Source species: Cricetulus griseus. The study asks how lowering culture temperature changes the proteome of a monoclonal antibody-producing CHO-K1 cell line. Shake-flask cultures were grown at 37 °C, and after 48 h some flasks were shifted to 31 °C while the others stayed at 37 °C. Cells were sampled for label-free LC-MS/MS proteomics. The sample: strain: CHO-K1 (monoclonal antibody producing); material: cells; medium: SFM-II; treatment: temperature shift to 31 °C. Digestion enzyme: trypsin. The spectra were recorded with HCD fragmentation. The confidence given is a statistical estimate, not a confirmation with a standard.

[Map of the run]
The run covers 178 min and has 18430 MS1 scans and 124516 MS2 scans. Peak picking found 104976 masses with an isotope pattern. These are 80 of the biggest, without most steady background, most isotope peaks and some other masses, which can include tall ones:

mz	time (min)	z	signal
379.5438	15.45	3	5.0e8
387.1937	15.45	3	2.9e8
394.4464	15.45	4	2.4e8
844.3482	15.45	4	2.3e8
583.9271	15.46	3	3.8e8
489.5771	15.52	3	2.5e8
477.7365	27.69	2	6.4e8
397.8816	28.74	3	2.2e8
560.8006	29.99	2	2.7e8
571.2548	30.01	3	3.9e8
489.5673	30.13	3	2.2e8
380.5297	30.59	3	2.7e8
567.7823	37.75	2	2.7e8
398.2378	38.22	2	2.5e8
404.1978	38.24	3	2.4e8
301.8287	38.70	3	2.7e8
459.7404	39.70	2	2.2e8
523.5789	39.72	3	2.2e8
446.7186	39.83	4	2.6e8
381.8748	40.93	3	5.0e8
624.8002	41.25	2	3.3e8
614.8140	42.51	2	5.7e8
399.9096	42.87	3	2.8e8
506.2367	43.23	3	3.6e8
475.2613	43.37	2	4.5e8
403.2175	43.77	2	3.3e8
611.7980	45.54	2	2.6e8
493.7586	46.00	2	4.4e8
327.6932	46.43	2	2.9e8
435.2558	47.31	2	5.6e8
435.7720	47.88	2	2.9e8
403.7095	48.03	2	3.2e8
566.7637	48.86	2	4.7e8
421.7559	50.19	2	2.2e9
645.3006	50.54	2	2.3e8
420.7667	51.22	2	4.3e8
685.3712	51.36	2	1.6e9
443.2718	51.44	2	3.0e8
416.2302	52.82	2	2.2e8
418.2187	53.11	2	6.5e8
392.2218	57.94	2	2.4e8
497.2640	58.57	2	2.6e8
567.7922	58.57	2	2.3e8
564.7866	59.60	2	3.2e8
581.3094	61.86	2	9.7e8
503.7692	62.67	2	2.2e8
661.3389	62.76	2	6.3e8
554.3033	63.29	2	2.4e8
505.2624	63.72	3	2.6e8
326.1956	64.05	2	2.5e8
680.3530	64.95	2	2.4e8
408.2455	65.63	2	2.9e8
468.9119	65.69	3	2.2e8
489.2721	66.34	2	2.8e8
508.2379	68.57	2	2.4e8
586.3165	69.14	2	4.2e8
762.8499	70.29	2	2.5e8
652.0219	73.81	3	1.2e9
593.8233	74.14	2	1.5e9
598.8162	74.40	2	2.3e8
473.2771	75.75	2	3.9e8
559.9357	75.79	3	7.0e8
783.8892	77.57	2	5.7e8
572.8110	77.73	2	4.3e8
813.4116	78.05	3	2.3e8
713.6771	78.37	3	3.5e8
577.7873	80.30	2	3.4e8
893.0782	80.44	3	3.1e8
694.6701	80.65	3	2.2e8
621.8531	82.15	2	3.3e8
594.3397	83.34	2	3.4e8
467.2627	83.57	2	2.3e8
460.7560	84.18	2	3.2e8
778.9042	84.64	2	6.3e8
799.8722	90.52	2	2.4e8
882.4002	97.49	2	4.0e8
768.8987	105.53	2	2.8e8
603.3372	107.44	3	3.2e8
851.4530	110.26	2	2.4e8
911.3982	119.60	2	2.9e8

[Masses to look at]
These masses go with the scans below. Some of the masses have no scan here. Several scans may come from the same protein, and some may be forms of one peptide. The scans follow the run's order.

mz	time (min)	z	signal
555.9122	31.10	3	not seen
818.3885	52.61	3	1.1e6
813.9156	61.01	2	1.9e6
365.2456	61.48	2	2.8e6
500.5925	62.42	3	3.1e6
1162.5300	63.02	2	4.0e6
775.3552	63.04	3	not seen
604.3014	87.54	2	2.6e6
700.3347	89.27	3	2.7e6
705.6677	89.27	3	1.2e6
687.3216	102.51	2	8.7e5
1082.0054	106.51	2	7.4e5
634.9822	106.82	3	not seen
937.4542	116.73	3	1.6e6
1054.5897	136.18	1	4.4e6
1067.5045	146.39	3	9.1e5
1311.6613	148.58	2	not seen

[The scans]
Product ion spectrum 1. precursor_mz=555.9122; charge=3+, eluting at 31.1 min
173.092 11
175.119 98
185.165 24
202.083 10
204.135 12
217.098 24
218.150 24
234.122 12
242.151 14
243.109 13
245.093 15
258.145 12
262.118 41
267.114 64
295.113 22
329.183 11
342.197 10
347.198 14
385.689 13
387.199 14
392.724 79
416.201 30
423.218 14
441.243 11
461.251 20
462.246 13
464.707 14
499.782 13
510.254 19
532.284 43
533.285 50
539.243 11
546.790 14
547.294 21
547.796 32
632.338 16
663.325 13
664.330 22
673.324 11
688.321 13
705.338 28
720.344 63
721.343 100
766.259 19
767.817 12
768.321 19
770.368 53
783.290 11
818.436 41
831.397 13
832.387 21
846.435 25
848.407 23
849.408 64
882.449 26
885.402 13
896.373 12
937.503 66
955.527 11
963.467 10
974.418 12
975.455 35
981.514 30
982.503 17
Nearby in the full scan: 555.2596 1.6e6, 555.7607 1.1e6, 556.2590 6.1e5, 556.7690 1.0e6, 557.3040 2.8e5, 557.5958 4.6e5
Marked peaks: y2 +AK = 218.150 | y3 +E = 347.198 | y4 +Y = 510.254 | y5 +Y = 673.324 | y6 +P = 770.368 | y6²⁺ = 385.689 | y7 +D = 885.402 | b2 +IQ = 242.151 | b7 = 896.373 | y3-H2O = 329.183 | y12-H2O²⁺ = 767.817 | y12-NH3²⁺ = 768.321
Assignment: IQNHC[Carbamidomethyl]QDPYYEAK (90%)
Probable co-eluting peptide: FNQGMANTAR (2+), giving y1 = 175.119 | b2 = 262.118 | y4 = 461.251 | y5 = 532.284 | y6 = 663.325 | y7 = 720.344 | y8 = 848.407

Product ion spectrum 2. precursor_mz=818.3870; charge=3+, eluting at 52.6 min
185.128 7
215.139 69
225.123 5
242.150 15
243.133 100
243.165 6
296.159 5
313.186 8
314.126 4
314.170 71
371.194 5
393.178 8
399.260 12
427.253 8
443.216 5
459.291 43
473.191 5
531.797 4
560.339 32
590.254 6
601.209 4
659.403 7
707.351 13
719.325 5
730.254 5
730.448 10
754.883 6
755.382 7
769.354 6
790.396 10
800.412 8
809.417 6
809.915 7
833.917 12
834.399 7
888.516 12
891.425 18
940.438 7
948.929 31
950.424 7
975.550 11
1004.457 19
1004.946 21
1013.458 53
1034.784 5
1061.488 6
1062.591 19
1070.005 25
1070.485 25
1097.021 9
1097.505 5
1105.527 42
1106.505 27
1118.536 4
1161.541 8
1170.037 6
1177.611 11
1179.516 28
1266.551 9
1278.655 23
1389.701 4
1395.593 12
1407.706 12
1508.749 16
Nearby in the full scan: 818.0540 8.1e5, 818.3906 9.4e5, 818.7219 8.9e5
Marked peaks: y4 = 459.291 | y5 +T = 560.339 | y6 +V = 659.403 | y7 +A = 730.448 | y9 +AS = 888.516 | y10 +S = 975.550 | y11 +S = 1062.591 | y11²⁺ = 531.797 | y12 +D = 1177.611 | y13 +T = 1278.655 | y14 +E = 1407.706 | y15 +T = 1508.749 | y15²⁺ = 754.883 | y16²⁺ +A = 790.396 | y17²⁺ +S = 833.917 | y18²⁺ +D = 891.425 | y19²⁺ +D = 948.929 | y20²⁺ +E = 1013.458 | y21²⁺ +I = 1070.005 | y22²⁺ +A = 1105.527 | y23²⁺ +E = 1170.037 | b2 +LE = 243.133 | b3 +A = 314.170 | b4 +I = 427.253 | y14-H2O = 1389.701 | y19-NH3²⁺ = 940.438 | y20-H2O²⁺ = 1004.457 | y20-NH3²⁺ = 1004.946 | y21-NH3²⁺ = 1061.488 | y22-NH3²⁺ = 1097.021 | y23-NH3²⁺ = 1161.541 | b2-H2O = 225.123 | b3-H2O = 296.159 | a2 = 215.139 | a4 = 399.260 | int(AI) = 185.128 | int(PSK) = 313.186 | int(EAIE) = 443.216 | int(IEDD) = 473.191 | y15²⁺ 13C = 755.382
Assignment: LEAIEDDSATETDSSASAVTPSKK at M+1 (99%)

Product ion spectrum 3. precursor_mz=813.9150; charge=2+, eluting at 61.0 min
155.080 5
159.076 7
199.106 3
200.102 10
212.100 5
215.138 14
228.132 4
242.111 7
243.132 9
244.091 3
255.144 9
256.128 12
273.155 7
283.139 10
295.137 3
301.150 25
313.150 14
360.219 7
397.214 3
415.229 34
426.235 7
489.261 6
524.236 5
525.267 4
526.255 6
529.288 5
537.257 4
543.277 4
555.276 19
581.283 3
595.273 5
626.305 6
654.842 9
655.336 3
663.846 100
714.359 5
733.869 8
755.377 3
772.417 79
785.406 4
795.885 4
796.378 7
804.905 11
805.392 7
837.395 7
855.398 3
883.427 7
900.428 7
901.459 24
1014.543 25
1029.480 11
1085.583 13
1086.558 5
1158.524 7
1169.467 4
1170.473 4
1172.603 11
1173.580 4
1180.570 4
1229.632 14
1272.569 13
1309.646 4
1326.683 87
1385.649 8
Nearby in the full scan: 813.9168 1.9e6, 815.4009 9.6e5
Marked peaks: y3 +NVK = 360.219 | y4 +E = 489.261 | y7 +PSV = 772.417 | y8 +E = 901.459 | y9 +L = 1014.543 | y10 +A = 1085.583 | y11 +S = 1172.603 | y12 +G = 1229.632 | y13 +P = 1326.683 | y13²⁺ = 663.846 | b3 +AAG = 200.102 | b4 +T = 301.150 | y13-H2O²⁺ = 654.842 | y13-NH3²⁺ = 655.336 | y15-H2O²⁺ = 733.869 | b4-H2O = 283.139 | a4 = 273.155 | precursor-H2O²⁺ = 804.905 | int(PG) = 155.080 | int(GT) = 159.076 | int(TP) = 199.106 | int(LE-CO) = 215.138 | int(PGS) = 242.111 | int(LE) = 243.132 | int(EN) = 244.091 | int(GTP) = 256.128 | int(GTPG) = 313.150 | int(PGSAL) = 426.235 | int(PGSALE) = 555.276
Assignment: AAGTPGSALEPSVENVK (99%)

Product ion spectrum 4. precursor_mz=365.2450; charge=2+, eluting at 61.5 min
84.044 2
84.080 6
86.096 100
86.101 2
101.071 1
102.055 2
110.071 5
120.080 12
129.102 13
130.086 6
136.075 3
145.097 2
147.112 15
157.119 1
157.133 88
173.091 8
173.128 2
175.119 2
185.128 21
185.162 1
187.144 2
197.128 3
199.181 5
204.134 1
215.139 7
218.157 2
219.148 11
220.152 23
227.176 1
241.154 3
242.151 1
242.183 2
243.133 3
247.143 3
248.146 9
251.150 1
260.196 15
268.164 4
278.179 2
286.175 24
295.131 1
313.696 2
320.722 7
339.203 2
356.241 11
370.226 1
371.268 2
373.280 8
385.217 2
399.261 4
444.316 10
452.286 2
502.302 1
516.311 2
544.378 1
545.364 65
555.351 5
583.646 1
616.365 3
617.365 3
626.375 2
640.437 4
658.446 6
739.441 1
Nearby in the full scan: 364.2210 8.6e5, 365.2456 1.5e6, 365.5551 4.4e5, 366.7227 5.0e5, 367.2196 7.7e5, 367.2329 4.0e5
Marked peaks: y1 +K = 147.112 | y2 +L = 260.196 | y3 +L = 373.280 | y4 +A = 444.316 | y5 +T = 545.364 | y6 +L = 658.446 | b2 +AL = 185.128 | b3 +T = 286.175 | y1-H2O = 129.102 | y1-NH3 = 130.086 | y2-H2O = 242.183 | y6-H2O = 640.437 | y6-H2O²⁺ = 320.722 | b3-H2O = 268.164 | b4-H2O = 339.203 | b5-H2O = 452.286 | a2 = 157.133 | precursor-H2O²⁺ = 356.241 | int(TA-CO) = 145.097 | int(TA) = 173.091 | int(LT-CO) = 187.144 | int(LT-H2O) = 197.128 | int(LL-CO) = 199.181 | int(LT) = 215.139 | int(LL) = 227.176 | int(LTAL) = 399.261 | Imm-K-NH3 = 84.080 | Imm-L/I = 86.096
Assignment: ALTALLK (95%); ALTAILK (5%)
Leucine and isoleucine cannot be told apart here.

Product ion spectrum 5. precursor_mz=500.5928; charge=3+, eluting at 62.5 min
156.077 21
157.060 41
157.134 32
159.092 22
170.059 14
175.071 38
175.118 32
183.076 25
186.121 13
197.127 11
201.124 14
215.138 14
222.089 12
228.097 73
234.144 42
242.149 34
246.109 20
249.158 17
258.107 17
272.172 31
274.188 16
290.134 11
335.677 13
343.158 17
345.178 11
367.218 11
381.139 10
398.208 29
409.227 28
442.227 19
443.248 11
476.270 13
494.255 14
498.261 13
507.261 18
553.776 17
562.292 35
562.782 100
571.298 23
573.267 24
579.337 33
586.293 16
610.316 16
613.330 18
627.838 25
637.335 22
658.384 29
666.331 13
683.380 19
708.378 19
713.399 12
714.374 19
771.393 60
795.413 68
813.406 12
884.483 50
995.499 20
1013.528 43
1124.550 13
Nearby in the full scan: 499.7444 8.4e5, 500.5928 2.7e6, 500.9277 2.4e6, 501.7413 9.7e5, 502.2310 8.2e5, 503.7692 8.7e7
Marked peaks: y2 +SK = 234.144 | y4 +LE = 476.270 | y5 +H = 613.330 | y6 +T = 714.374 | y7 +G = 771.393 | y8 +I = 884.483 | y9 +E = 1013.528 | y9²⁺ = 507.261 | y10²⁺ +Q = 571.298 | y11²⁺ +L = 627.838 | b2 +SS = 175.071 | b3 +A = 246.109 | y3-H2O = 345.178 | y9-H2O²⁺ = 498.261 | y10-NH3 = 1124.550 | y10-H2O²⁺ = 562.292 | y10-NH3²⁺ = 562.782 | b2-H2O = 157.060 | b3-H2O = 228.097 | int(LQ) = 242.149 | int(QE) = 258.107 | int(ALQE) = 442.227
Assignment: SSALQEIGTHLESK (99%)

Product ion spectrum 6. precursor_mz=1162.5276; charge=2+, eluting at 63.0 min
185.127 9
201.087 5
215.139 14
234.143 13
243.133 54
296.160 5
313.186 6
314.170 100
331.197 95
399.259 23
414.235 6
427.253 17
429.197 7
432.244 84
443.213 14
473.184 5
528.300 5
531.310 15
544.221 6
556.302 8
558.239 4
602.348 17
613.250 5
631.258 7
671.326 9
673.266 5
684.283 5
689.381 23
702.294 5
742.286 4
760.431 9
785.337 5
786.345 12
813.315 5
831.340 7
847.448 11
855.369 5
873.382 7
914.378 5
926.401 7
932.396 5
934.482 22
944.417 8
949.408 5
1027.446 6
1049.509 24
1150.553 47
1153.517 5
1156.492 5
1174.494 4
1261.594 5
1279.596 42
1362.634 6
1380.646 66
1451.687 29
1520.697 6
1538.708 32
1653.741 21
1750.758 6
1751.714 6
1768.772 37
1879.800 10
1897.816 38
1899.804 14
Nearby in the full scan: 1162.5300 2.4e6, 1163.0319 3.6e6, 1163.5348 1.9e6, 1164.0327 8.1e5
Marked peaks: y2 +SK = 234.143 | y3 +P = 331.197 | y4 +T = 432.244 | y5 +V = 531.310 | y6 +A = 602.348 | y7 +S = 689.381 | y9 +SA = 847.448 | y10 +S = 934.482 | y11 +D = 1049.509 | y12 +T = 1150.553 | y13 +E = 1279.596 | y14 +T = 1380.646 | y15 +A = 1451.687 | y16 +S = 1538.708 | y17 +D = 1653.741 | y18 +D = 1768.772 | y19 +E = 1897.816 | y19²⁺ = 949.408 | b2 +LE = 243.133 | b3 +A = 314.170 | b4 +I = 427.253 | b5 +E = 556.302 | b6 +D = 671.326 | b7 +D = 786.345 | b8 +S = 873.382 | b9 +A = 944.417 | y3-H2O = 313.186 | y4-H2O = 414.235 | y13-H2O = 1261.594 | y14-H2O = 1362.634 | y16-H2O = 1520.697 | y18-H2O = 1750.758 | y19-H2O = 1879.800 | b3-H2O = 296.160 | b8-H2O = 855.369 | b9-H2O = 926.401 | b10-H2O = 1027.446 | b11-H2O = 1156.492 | a2 = 215.139 | a4 = 399.259 | a5 = 528.300 | precursor-H2O²⁺ = 1153.517 | int(AI) = 185.127 | int(EA) = 201.087 | int(AIED) = 429.197 | int(EAIE) = 443.213 | int(IEDD) = 473.184
Assignment: LEAIEDDSATETDSSASAVTPSK (99%)

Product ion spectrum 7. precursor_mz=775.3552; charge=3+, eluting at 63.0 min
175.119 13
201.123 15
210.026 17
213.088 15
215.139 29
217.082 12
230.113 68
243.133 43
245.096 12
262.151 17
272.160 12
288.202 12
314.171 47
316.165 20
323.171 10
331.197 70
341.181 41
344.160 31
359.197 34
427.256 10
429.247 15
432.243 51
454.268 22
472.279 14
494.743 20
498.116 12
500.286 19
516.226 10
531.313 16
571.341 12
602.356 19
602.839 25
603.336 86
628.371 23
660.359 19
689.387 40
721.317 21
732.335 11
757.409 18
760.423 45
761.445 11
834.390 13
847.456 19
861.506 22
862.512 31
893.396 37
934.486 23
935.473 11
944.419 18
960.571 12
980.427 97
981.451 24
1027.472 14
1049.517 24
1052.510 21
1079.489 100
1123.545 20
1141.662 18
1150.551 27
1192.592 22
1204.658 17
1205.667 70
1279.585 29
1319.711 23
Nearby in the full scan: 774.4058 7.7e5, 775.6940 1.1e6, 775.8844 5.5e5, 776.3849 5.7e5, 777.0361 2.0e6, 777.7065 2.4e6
The same neutral mass as scan 6, at another charge and at about the same time. Shared peaks include that scan's y5, y6, y7, y9, y10, y11, y12 and y13.
Marked peaks: y3 +PSK = 331.197 | y4 +T = 432.243 | y5 +V = 531.313 | y6 +A = 602.356 | y7 +S = 689.387 | y8 +A = 760.423 | y9 +S = 847.456 | y10 +S = 934.486 | y11 +D = 1049.517 | y12 +T = 1150.551 | y13 +E = 1279.585 | b2 +LE = 243.133 | b3 +A = 314.171 | b4 +I = 427.256 | b9 = 944.419 | b10-H2O = 1027.472 | a2 = 215.139 | int(ASA) = 230.113 | int(AVT) = 272.160
Assignment: LEAIEDDSATETDSSASAVTPSK (99%)

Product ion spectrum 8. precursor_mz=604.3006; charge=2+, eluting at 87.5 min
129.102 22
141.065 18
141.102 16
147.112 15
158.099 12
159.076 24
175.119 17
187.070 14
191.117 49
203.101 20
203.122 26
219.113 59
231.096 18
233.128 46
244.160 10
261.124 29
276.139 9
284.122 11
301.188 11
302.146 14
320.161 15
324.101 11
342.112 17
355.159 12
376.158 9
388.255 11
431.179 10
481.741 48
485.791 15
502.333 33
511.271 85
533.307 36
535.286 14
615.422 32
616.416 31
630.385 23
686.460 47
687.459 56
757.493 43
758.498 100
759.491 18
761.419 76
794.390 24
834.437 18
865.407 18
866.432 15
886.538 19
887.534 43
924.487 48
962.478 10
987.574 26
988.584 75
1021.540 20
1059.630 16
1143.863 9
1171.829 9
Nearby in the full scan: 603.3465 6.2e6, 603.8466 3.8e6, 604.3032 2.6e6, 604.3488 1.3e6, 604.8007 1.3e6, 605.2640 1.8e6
Marked peaks: y1 +K = 147.112 | y4 +LGA = 388.255 | y6 +EI = 630.385 | y7 +M = 761.419 | y8 +Y = 924.487 | y9 +P = 1021.540 | y9²⁺ = 511.271 | b2 +AD = 187.070 | b3 +P = 284.122 | y1-H2O = 129.102 | a2 = 159.076
Assignment: ADPYMEILGAK (99%)
Probable co-eluting peptide: FATEAAITILR (2+), giving y1 = 175.119 | b2 = 219.113 | b3 = 320.161 | y4 = 502.333 | y7 = 757.493 | y8 = 886.538 | y9 = 987.574

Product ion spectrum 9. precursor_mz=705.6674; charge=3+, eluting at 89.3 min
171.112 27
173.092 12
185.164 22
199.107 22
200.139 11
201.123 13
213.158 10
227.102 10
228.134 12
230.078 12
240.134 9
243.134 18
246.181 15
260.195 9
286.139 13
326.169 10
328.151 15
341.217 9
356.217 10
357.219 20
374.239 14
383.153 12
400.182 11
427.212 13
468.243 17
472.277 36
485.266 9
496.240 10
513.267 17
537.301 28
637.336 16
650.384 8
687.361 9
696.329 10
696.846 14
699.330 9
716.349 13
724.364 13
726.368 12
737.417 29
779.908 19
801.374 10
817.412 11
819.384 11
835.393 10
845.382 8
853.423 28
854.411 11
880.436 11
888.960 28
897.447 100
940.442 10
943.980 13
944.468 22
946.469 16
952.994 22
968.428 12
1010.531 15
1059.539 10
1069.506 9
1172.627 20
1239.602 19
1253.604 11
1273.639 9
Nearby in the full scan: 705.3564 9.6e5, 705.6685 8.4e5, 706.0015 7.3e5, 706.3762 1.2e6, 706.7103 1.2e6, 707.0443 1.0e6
Marked peaks: y5 = 637.336 | y6 +S = 724.364 | y7 +E = 853.423 | y7²⁺ = 427.212 | y8 +D = 968.428 | y9 +T = 1069.506 | b7 = 819.384 | b12²⁺ = 696.329 | y7-H2O = 835.393 | b2-H2O = 240.134 | b7-H2O = 801.374
Assignment: EKFEGVELNTDESPM[Oxidation]VFK (90%)
Probable co-eluting peptide: IVQAFGTEVLLENGDIDRK (3+), giving b2 = 213.158 | b3 = 341.217 | y7 = 817.412 | y9 = 1059.539 | y10 = 1172.627

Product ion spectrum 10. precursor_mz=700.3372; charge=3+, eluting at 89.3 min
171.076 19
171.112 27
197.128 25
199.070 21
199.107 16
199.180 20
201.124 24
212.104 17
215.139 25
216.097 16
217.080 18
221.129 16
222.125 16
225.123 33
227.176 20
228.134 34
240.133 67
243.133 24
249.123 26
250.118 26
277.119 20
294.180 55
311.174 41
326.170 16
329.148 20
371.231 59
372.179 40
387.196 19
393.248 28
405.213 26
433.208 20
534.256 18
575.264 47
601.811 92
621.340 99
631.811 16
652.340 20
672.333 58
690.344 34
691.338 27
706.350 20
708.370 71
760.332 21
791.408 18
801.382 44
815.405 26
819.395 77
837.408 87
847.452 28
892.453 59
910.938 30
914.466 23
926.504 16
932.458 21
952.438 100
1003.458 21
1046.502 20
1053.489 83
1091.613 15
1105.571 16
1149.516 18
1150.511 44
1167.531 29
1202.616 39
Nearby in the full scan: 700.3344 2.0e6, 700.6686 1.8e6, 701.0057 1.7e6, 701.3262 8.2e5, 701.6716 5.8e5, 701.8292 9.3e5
Against scan 9, the neutral mass is about 15.99 Da lighter. Recurring here: that scan's b7. Moved by the same mass: that scan's y5 to 621.340, y6 to 708.370, y8 to 952.438.
Marked peaks: y2 +FK = 294.180 | y3 +V = 393.248 | y3²⁺ = 197.128 | y5 +PM = 621.340 | y5²⁺ = 311.174 | y6 +S = 708.370 | y7 +E = 837.408 | y8 +D = 952.438 | y9 +T = 1053.489 | y10 +N = 1167.531 | b3 +EKF = 405.213 | b4 +E = 534.256 | b6 +GV = 690.344 | b7 +E = 819.395 | b8 +L = 932.458 | b9 +N = 1046.502 | y6-NH3 = 691.338 | y10-H2O = 1149.516 | y10-NH3 = 1150.511 | y10-H2O²⁺ = 575.264 | b2-H2O = 240.133 | b3-H2O = 387.196 | b6-H2O = 672.333 | b7-H2O = 801.382 | b8-H2O = 914.466 | int(TD-H2O) = 199.070 | int(EL-CO) = 215.139 | int(NT) = 216.097 | int(TD) = 217.080 | int(EL-H2O) = 225.123 | int(LN) = 228.134 | int(EL) = 243.133 | int(FE-CO) = 249.123 | int(FE) = 277.119 | int(FEGV) = 433.208
Assignment: EKFEGVELNTDESPMVFK (99%)

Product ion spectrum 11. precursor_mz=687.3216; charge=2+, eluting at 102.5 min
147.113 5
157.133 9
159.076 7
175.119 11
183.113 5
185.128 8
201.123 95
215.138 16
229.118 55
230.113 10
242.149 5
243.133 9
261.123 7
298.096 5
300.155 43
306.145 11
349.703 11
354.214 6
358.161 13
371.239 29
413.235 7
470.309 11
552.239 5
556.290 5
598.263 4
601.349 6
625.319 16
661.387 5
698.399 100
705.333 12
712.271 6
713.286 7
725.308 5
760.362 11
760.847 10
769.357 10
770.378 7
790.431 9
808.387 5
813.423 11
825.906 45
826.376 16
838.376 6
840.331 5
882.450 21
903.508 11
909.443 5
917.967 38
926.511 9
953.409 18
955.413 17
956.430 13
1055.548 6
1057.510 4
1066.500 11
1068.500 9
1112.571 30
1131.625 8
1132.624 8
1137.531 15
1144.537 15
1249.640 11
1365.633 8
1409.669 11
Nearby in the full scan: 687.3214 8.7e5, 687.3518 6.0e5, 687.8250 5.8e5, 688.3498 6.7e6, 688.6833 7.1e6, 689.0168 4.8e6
Marked peaks: y1 +R = 175.119 | y4 +EYM = 598.263 | y5 +D = 713.286 | y6 +I = 826.376 | y7 +E = 955.413 | b2 +TG = 159.076 | b3 +F = 306.145 | b9 = 1068.500
Assignment: TGFLEIDEYMR (90%)
Probable co-eluting peptide: LEDILESINSIK (2+), giving y1 = 147.113 | b2 = 243.133 | b3 = 358.161 | y6 = 661.387 | y7 = 790.431 | y8 = 903.508 | y10 = 1131.625

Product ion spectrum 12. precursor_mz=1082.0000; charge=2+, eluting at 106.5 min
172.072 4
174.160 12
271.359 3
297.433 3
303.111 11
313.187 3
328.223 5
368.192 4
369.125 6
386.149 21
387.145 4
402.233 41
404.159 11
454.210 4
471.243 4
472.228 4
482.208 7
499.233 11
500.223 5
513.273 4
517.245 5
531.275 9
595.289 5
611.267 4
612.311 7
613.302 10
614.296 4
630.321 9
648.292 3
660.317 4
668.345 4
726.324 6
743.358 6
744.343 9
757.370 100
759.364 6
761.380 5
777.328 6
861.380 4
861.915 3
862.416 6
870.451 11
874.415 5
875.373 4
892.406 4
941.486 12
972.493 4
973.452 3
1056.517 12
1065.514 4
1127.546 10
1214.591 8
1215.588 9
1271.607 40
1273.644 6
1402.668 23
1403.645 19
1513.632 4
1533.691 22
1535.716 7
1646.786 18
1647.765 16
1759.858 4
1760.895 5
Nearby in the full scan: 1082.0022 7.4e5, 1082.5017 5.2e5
Marked peaks: y4 = 402.233 | y5 +E = 531.275 | y6 +E = 660.317 | y7 +P = 757.370 | y8 +L = 870.451 | y9 +A = 941.486 | y10 +D = 1056.517 | y11 +A = 1127.546 | y12 +S = 1214.591 | y13 +G = 1271.607 | y14 +M = 1402.668 | y15 +M = 1533.691 | y16 +L = 1646.786 | y17 +I = 1759.858 | b2 +NG = 172.072 | b3 +M = 303.111 | b4 +T = 404.159 | b5 +I = 517.245 | b6 +L = 630.321 | b8 +MM = 892.406 | y5-H2O = 513.273 | b4-H2O = 386.149 | b5-H2O = 499.233 | b5-NH3 = 500.223 | b6-H2O = 612.311 | b6-NH3 = 613.302 | b7-H2O = 743.358 | b7-NH3 = 744.343 | b8-NH3 = 875.373 | int(TIL) = 328.223 | int(PEEPSA) = 611.267 | y12 13C = 1215.588
Assignment: NGMTILMMGSADALPEEPSAK (99%)

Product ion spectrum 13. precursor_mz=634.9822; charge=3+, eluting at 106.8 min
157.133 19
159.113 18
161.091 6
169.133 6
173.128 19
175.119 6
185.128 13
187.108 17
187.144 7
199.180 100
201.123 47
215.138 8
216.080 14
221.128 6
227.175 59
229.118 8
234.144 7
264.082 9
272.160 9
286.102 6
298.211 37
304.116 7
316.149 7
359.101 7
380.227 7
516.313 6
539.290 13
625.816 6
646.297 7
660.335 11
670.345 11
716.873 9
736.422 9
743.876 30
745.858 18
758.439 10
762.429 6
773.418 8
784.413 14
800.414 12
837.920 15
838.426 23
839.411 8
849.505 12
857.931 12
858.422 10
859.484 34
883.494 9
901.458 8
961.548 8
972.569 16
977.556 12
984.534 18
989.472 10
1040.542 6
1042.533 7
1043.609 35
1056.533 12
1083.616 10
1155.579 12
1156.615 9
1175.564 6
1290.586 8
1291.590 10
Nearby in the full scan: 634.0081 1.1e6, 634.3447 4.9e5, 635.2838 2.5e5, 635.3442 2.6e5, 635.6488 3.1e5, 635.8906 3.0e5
Marked peaks: y1 +R = 175.119 | y4 +DLL = 516.313 | y11 = 1175.564 | y12 +D = 1290.586 | b2 +LL = 227.175 | b3 +A = 298.211 | y10-H2O = 1042.533 | a2 = 199.180 | y12 13C = 1291.590
Assignment: LLAALMDDDVGSGEDLLR (90%)
Probable co-eluting peptide: LLAITELLQQK (2+), giving y6 = 758.439 | y7 = 859.484 | y8 = 972.569 | y9 = 1043.609

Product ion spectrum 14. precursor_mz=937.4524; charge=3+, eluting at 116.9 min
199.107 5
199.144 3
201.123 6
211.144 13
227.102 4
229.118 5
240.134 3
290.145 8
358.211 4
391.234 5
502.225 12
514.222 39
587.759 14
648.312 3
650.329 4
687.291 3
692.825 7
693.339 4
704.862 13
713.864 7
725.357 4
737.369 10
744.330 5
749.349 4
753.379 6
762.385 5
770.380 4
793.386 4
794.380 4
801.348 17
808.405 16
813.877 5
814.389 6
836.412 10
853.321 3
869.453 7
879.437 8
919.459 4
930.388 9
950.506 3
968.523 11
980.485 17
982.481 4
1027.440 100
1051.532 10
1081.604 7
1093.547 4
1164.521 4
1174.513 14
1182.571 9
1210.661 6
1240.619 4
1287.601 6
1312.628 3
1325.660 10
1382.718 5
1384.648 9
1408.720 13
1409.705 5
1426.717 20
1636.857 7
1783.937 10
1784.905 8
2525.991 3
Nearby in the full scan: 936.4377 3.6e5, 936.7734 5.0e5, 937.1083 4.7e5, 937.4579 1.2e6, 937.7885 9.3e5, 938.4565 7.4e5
Marked peaks: y2 +DR = 290.145 | y4 +PD = 502.225 | y7 +GGQ = 744.330 | y8 +G = 801.348 | y9 +E = 930.388 | y10 +P = 1027.440 | y10²⁺ = 514.222 | y11 +F = 1174.513 | y11²⁺ = 587.759 | y12 +L = 1287.601 | y13 +P = 1384.648 | y13²⁺ = 692.825 | b2 +EV = 229.118 | b7 = 770.380 | b8 +V = 869.453 | b9 +V = 968.523 | b10 +L = 1081.604 | b11 +E = 1210.661 | b12 +D = 1325.660 | b13 +T = 1426.717 | b13²⁺ = 713.864 | b14²⁺ +P = 762.385 | b15 +L = 1636.857 | b16 +F = 1783.937 | y22-H2O²⁺ = 1182.571 | b9-H2O = 950.506 | b13-H2O = 1408.720 | b13-H2O²⁺ = 704.862 | b14-H2O²⁺ = 753.379 | a2 = 201.123 | int(TP) = 199.107 | int(VV) = 199.144 | int(PL) = 211.144 | int(PE) = 227.102 | int(PLF) = 358.211
Assignment: EVLSGFHVVLEDTPLFPEGGGQPDDR (99%)
Probable co-eluting peptide: EKLC[Carbamidomethyl]YVALDFEQEMATAASSSSLEK (3+), giving y7 = 737.369 | b6 = 793.386 | y8 = 808.405 | y9 = 879.437 | y10 = 980.485 | y11 = 1051.532

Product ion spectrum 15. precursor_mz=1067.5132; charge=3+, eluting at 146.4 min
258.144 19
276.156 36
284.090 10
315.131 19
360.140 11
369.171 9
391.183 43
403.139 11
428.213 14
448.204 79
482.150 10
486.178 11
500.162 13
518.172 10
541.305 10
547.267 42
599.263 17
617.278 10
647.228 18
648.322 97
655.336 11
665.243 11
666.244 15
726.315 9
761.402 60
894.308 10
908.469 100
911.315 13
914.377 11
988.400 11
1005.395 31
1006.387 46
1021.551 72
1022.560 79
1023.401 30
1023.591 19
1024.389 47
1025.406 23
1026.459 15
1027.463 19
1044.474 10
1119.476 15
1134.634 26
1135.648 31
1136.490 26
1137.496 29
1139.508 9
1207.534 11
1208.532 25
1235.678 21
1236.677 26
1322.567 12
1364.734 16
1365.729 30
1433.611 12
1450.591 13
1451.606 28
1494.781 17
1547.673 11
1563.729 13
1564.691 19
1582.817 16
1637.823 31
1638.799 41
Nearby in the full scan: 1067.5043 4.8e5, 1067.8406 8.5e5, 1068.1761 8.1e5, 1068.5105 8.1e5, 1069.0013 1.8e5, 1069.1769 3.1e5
Marked peaks: y2 +EK = 276.156 | y3 +D = 391.183 | y4 +G = 448.204 | y5 +V = 547.267 | y6 +T = 648.322 | y7 +L = 761.402 | y8 +F = 908.469 | y9 +L = 1021.551 | y10 +L = 1134.634 | y11 +T = 1235.678 | y12 +E = 1364.734 | y15 +GSE = 1637.823 | b5 = 518.172 | b6 +F = 665.243 | b9 +MNI = 1023.401 | b10 +I = 1136.490 | b11 +A = 1207.534 | b13 +NE = 1450.591 | b14 +I = 1563.729 | y2-H2O = 258.144 | b3-H2O = 284.090 | b5-H2O = 500.162 | b6-H2O = 647.228 | b9-H2O = 1005.395 | b9-NH3 = 1006.387 | b10-NH3 = 1119.476 | b13-NH3 = 1433.611 | int(ANE) = 315.131 | int(EET) = 360.140 | int(IANE) = 428.213 | y9 13C = 1022.560 | b10 13C = 1137.496 | y11 13C = 1236.677
Assignment: EGDSEFMNIIANEIGSEETLLFLTVGDEK (99%)

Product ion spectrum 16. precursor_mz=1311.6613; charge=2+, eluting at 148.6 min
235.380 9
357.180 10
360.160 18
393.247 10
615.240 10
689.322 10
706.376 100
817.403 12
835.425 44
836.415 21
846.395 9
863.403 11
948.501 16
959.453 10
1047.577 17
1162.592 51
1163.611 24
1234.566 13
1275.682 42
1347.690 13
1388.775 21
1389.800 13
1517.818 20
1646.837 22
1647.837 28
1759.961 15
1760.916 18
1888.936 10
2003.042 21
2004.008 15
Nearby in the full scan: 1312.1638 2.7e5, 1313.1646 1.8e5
Marked peaks: y3 +FVK = 393.247 | y6 +PSE = 706.376 | y7 +E = 835.425 | y8 +I = 948.501 | y9 +V = 1047.577 | y10 +D = 1162.592 | y11 +L = 1275.682 | y12 +I = 1388.775 | y13 +E = 1517.818 | y14 +E = 1646.837 | y15 +L = 1759.961 | y17 +NE = 2003.042 | b3 +EVM = 360.160 | b7 = 863.403 | b10 +LEE = 1234.566 | y7-H2O = 817.403 | b8-NH3 = 959.453 | int(LNE) = 357.180 | y14 13C = 1647.837
Assignment: EVMFLNELEEILDVIEPSEFVK (99%)

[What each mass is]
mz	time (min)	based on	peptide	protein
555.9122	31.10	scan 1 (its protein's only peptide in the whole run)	IQNHC[Carbamidomethyl]QDPYYEAK	C1rl (rests on one peptide)
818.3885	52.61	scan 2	LEAIEDDSATETDSSASAVTPSKK at M+1	Rho-associated protein kinase 1 (A0A061IHR2)
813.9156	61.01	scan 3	AAGTPGSALEPSVENVK	Ppm1b
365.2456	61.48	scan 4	ALTALLK	Alanyl-tRNA editing protein Aarsd1 (G3HLZ7)
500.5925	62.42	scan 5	SSALQEIGTHLESK	Dnttip2
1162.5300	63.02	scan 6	LEAIEDDSATETDSSASAVTPSK	Rho-associated protein kinase 1 (A0A061IHR2)
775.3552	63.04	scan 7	LEAIEDDSATETDSSASAVTPSK	Rho-associated protein kinase 1 (A0A061IHR2)
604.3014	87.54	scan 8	ADPYMEILGAK	Deoxynucleoside triphosphate triphosphohydrolase SAMHD1 (A0A8C2M3H4)
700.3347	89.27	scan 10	EKFEGVELNTDESPMVFK	Rho-associated protein kinase 1 (A0A061IHR2)
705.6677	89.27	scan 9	EKFEGVELNTDESPM[Oxidation]VFK	Rho-associated protein kinase 1 (A0A061IHR2)
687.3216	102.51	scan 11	TGFLEIDEYMR	Ppm1b
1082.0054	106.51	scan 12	NGMTILMMGSADALPEEPSAK	Rho-associated protein kinase 1 (A0A061IHR2)
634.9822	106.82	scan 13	LLAALMDDDVGSGEDLLR	Tln2
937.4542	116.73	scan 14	EVLSGFHVVLEDTPLFPEGGGQPDDR	Alanyl-tRNA editing protein Aarsd1 (G3HLZ7)
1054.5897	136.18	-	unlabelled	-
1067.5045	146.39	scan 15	EGDSEFMNIIANEIGSEETLLFLTVGDEK	Alanyl-tRNA editing protein Aarsd1 (G3HLZ7)
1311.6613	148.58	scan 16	EVMFLNELEEILDVIEPSEFVK	a variant or close relative of Ppp2r5d

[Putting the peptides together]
- Scans 2, 6, 7, 9, 10 and 12: 4 peptides of Rho-associated protein kinase 1 (H671_2g6399, A0A061IHR2). These scans cover residues 1418-1435, 1470-1490 and 1620-1643 of its 1898 residues.
- Scans 3 and 11: 2 peptides of Protein phosphatase 1B (Ppm1b, G3GV48). These scans cover residues 87-103 and 108-118 of its 479 residues.
- Scans 4, 14 and 15: 3 peptides of Alanyl-tRNA editing protein Aarsd1 (LOC100752322, G3HLZ7). These scans cover residues 36-61, 259-265 and 320-348 of its 412 residues.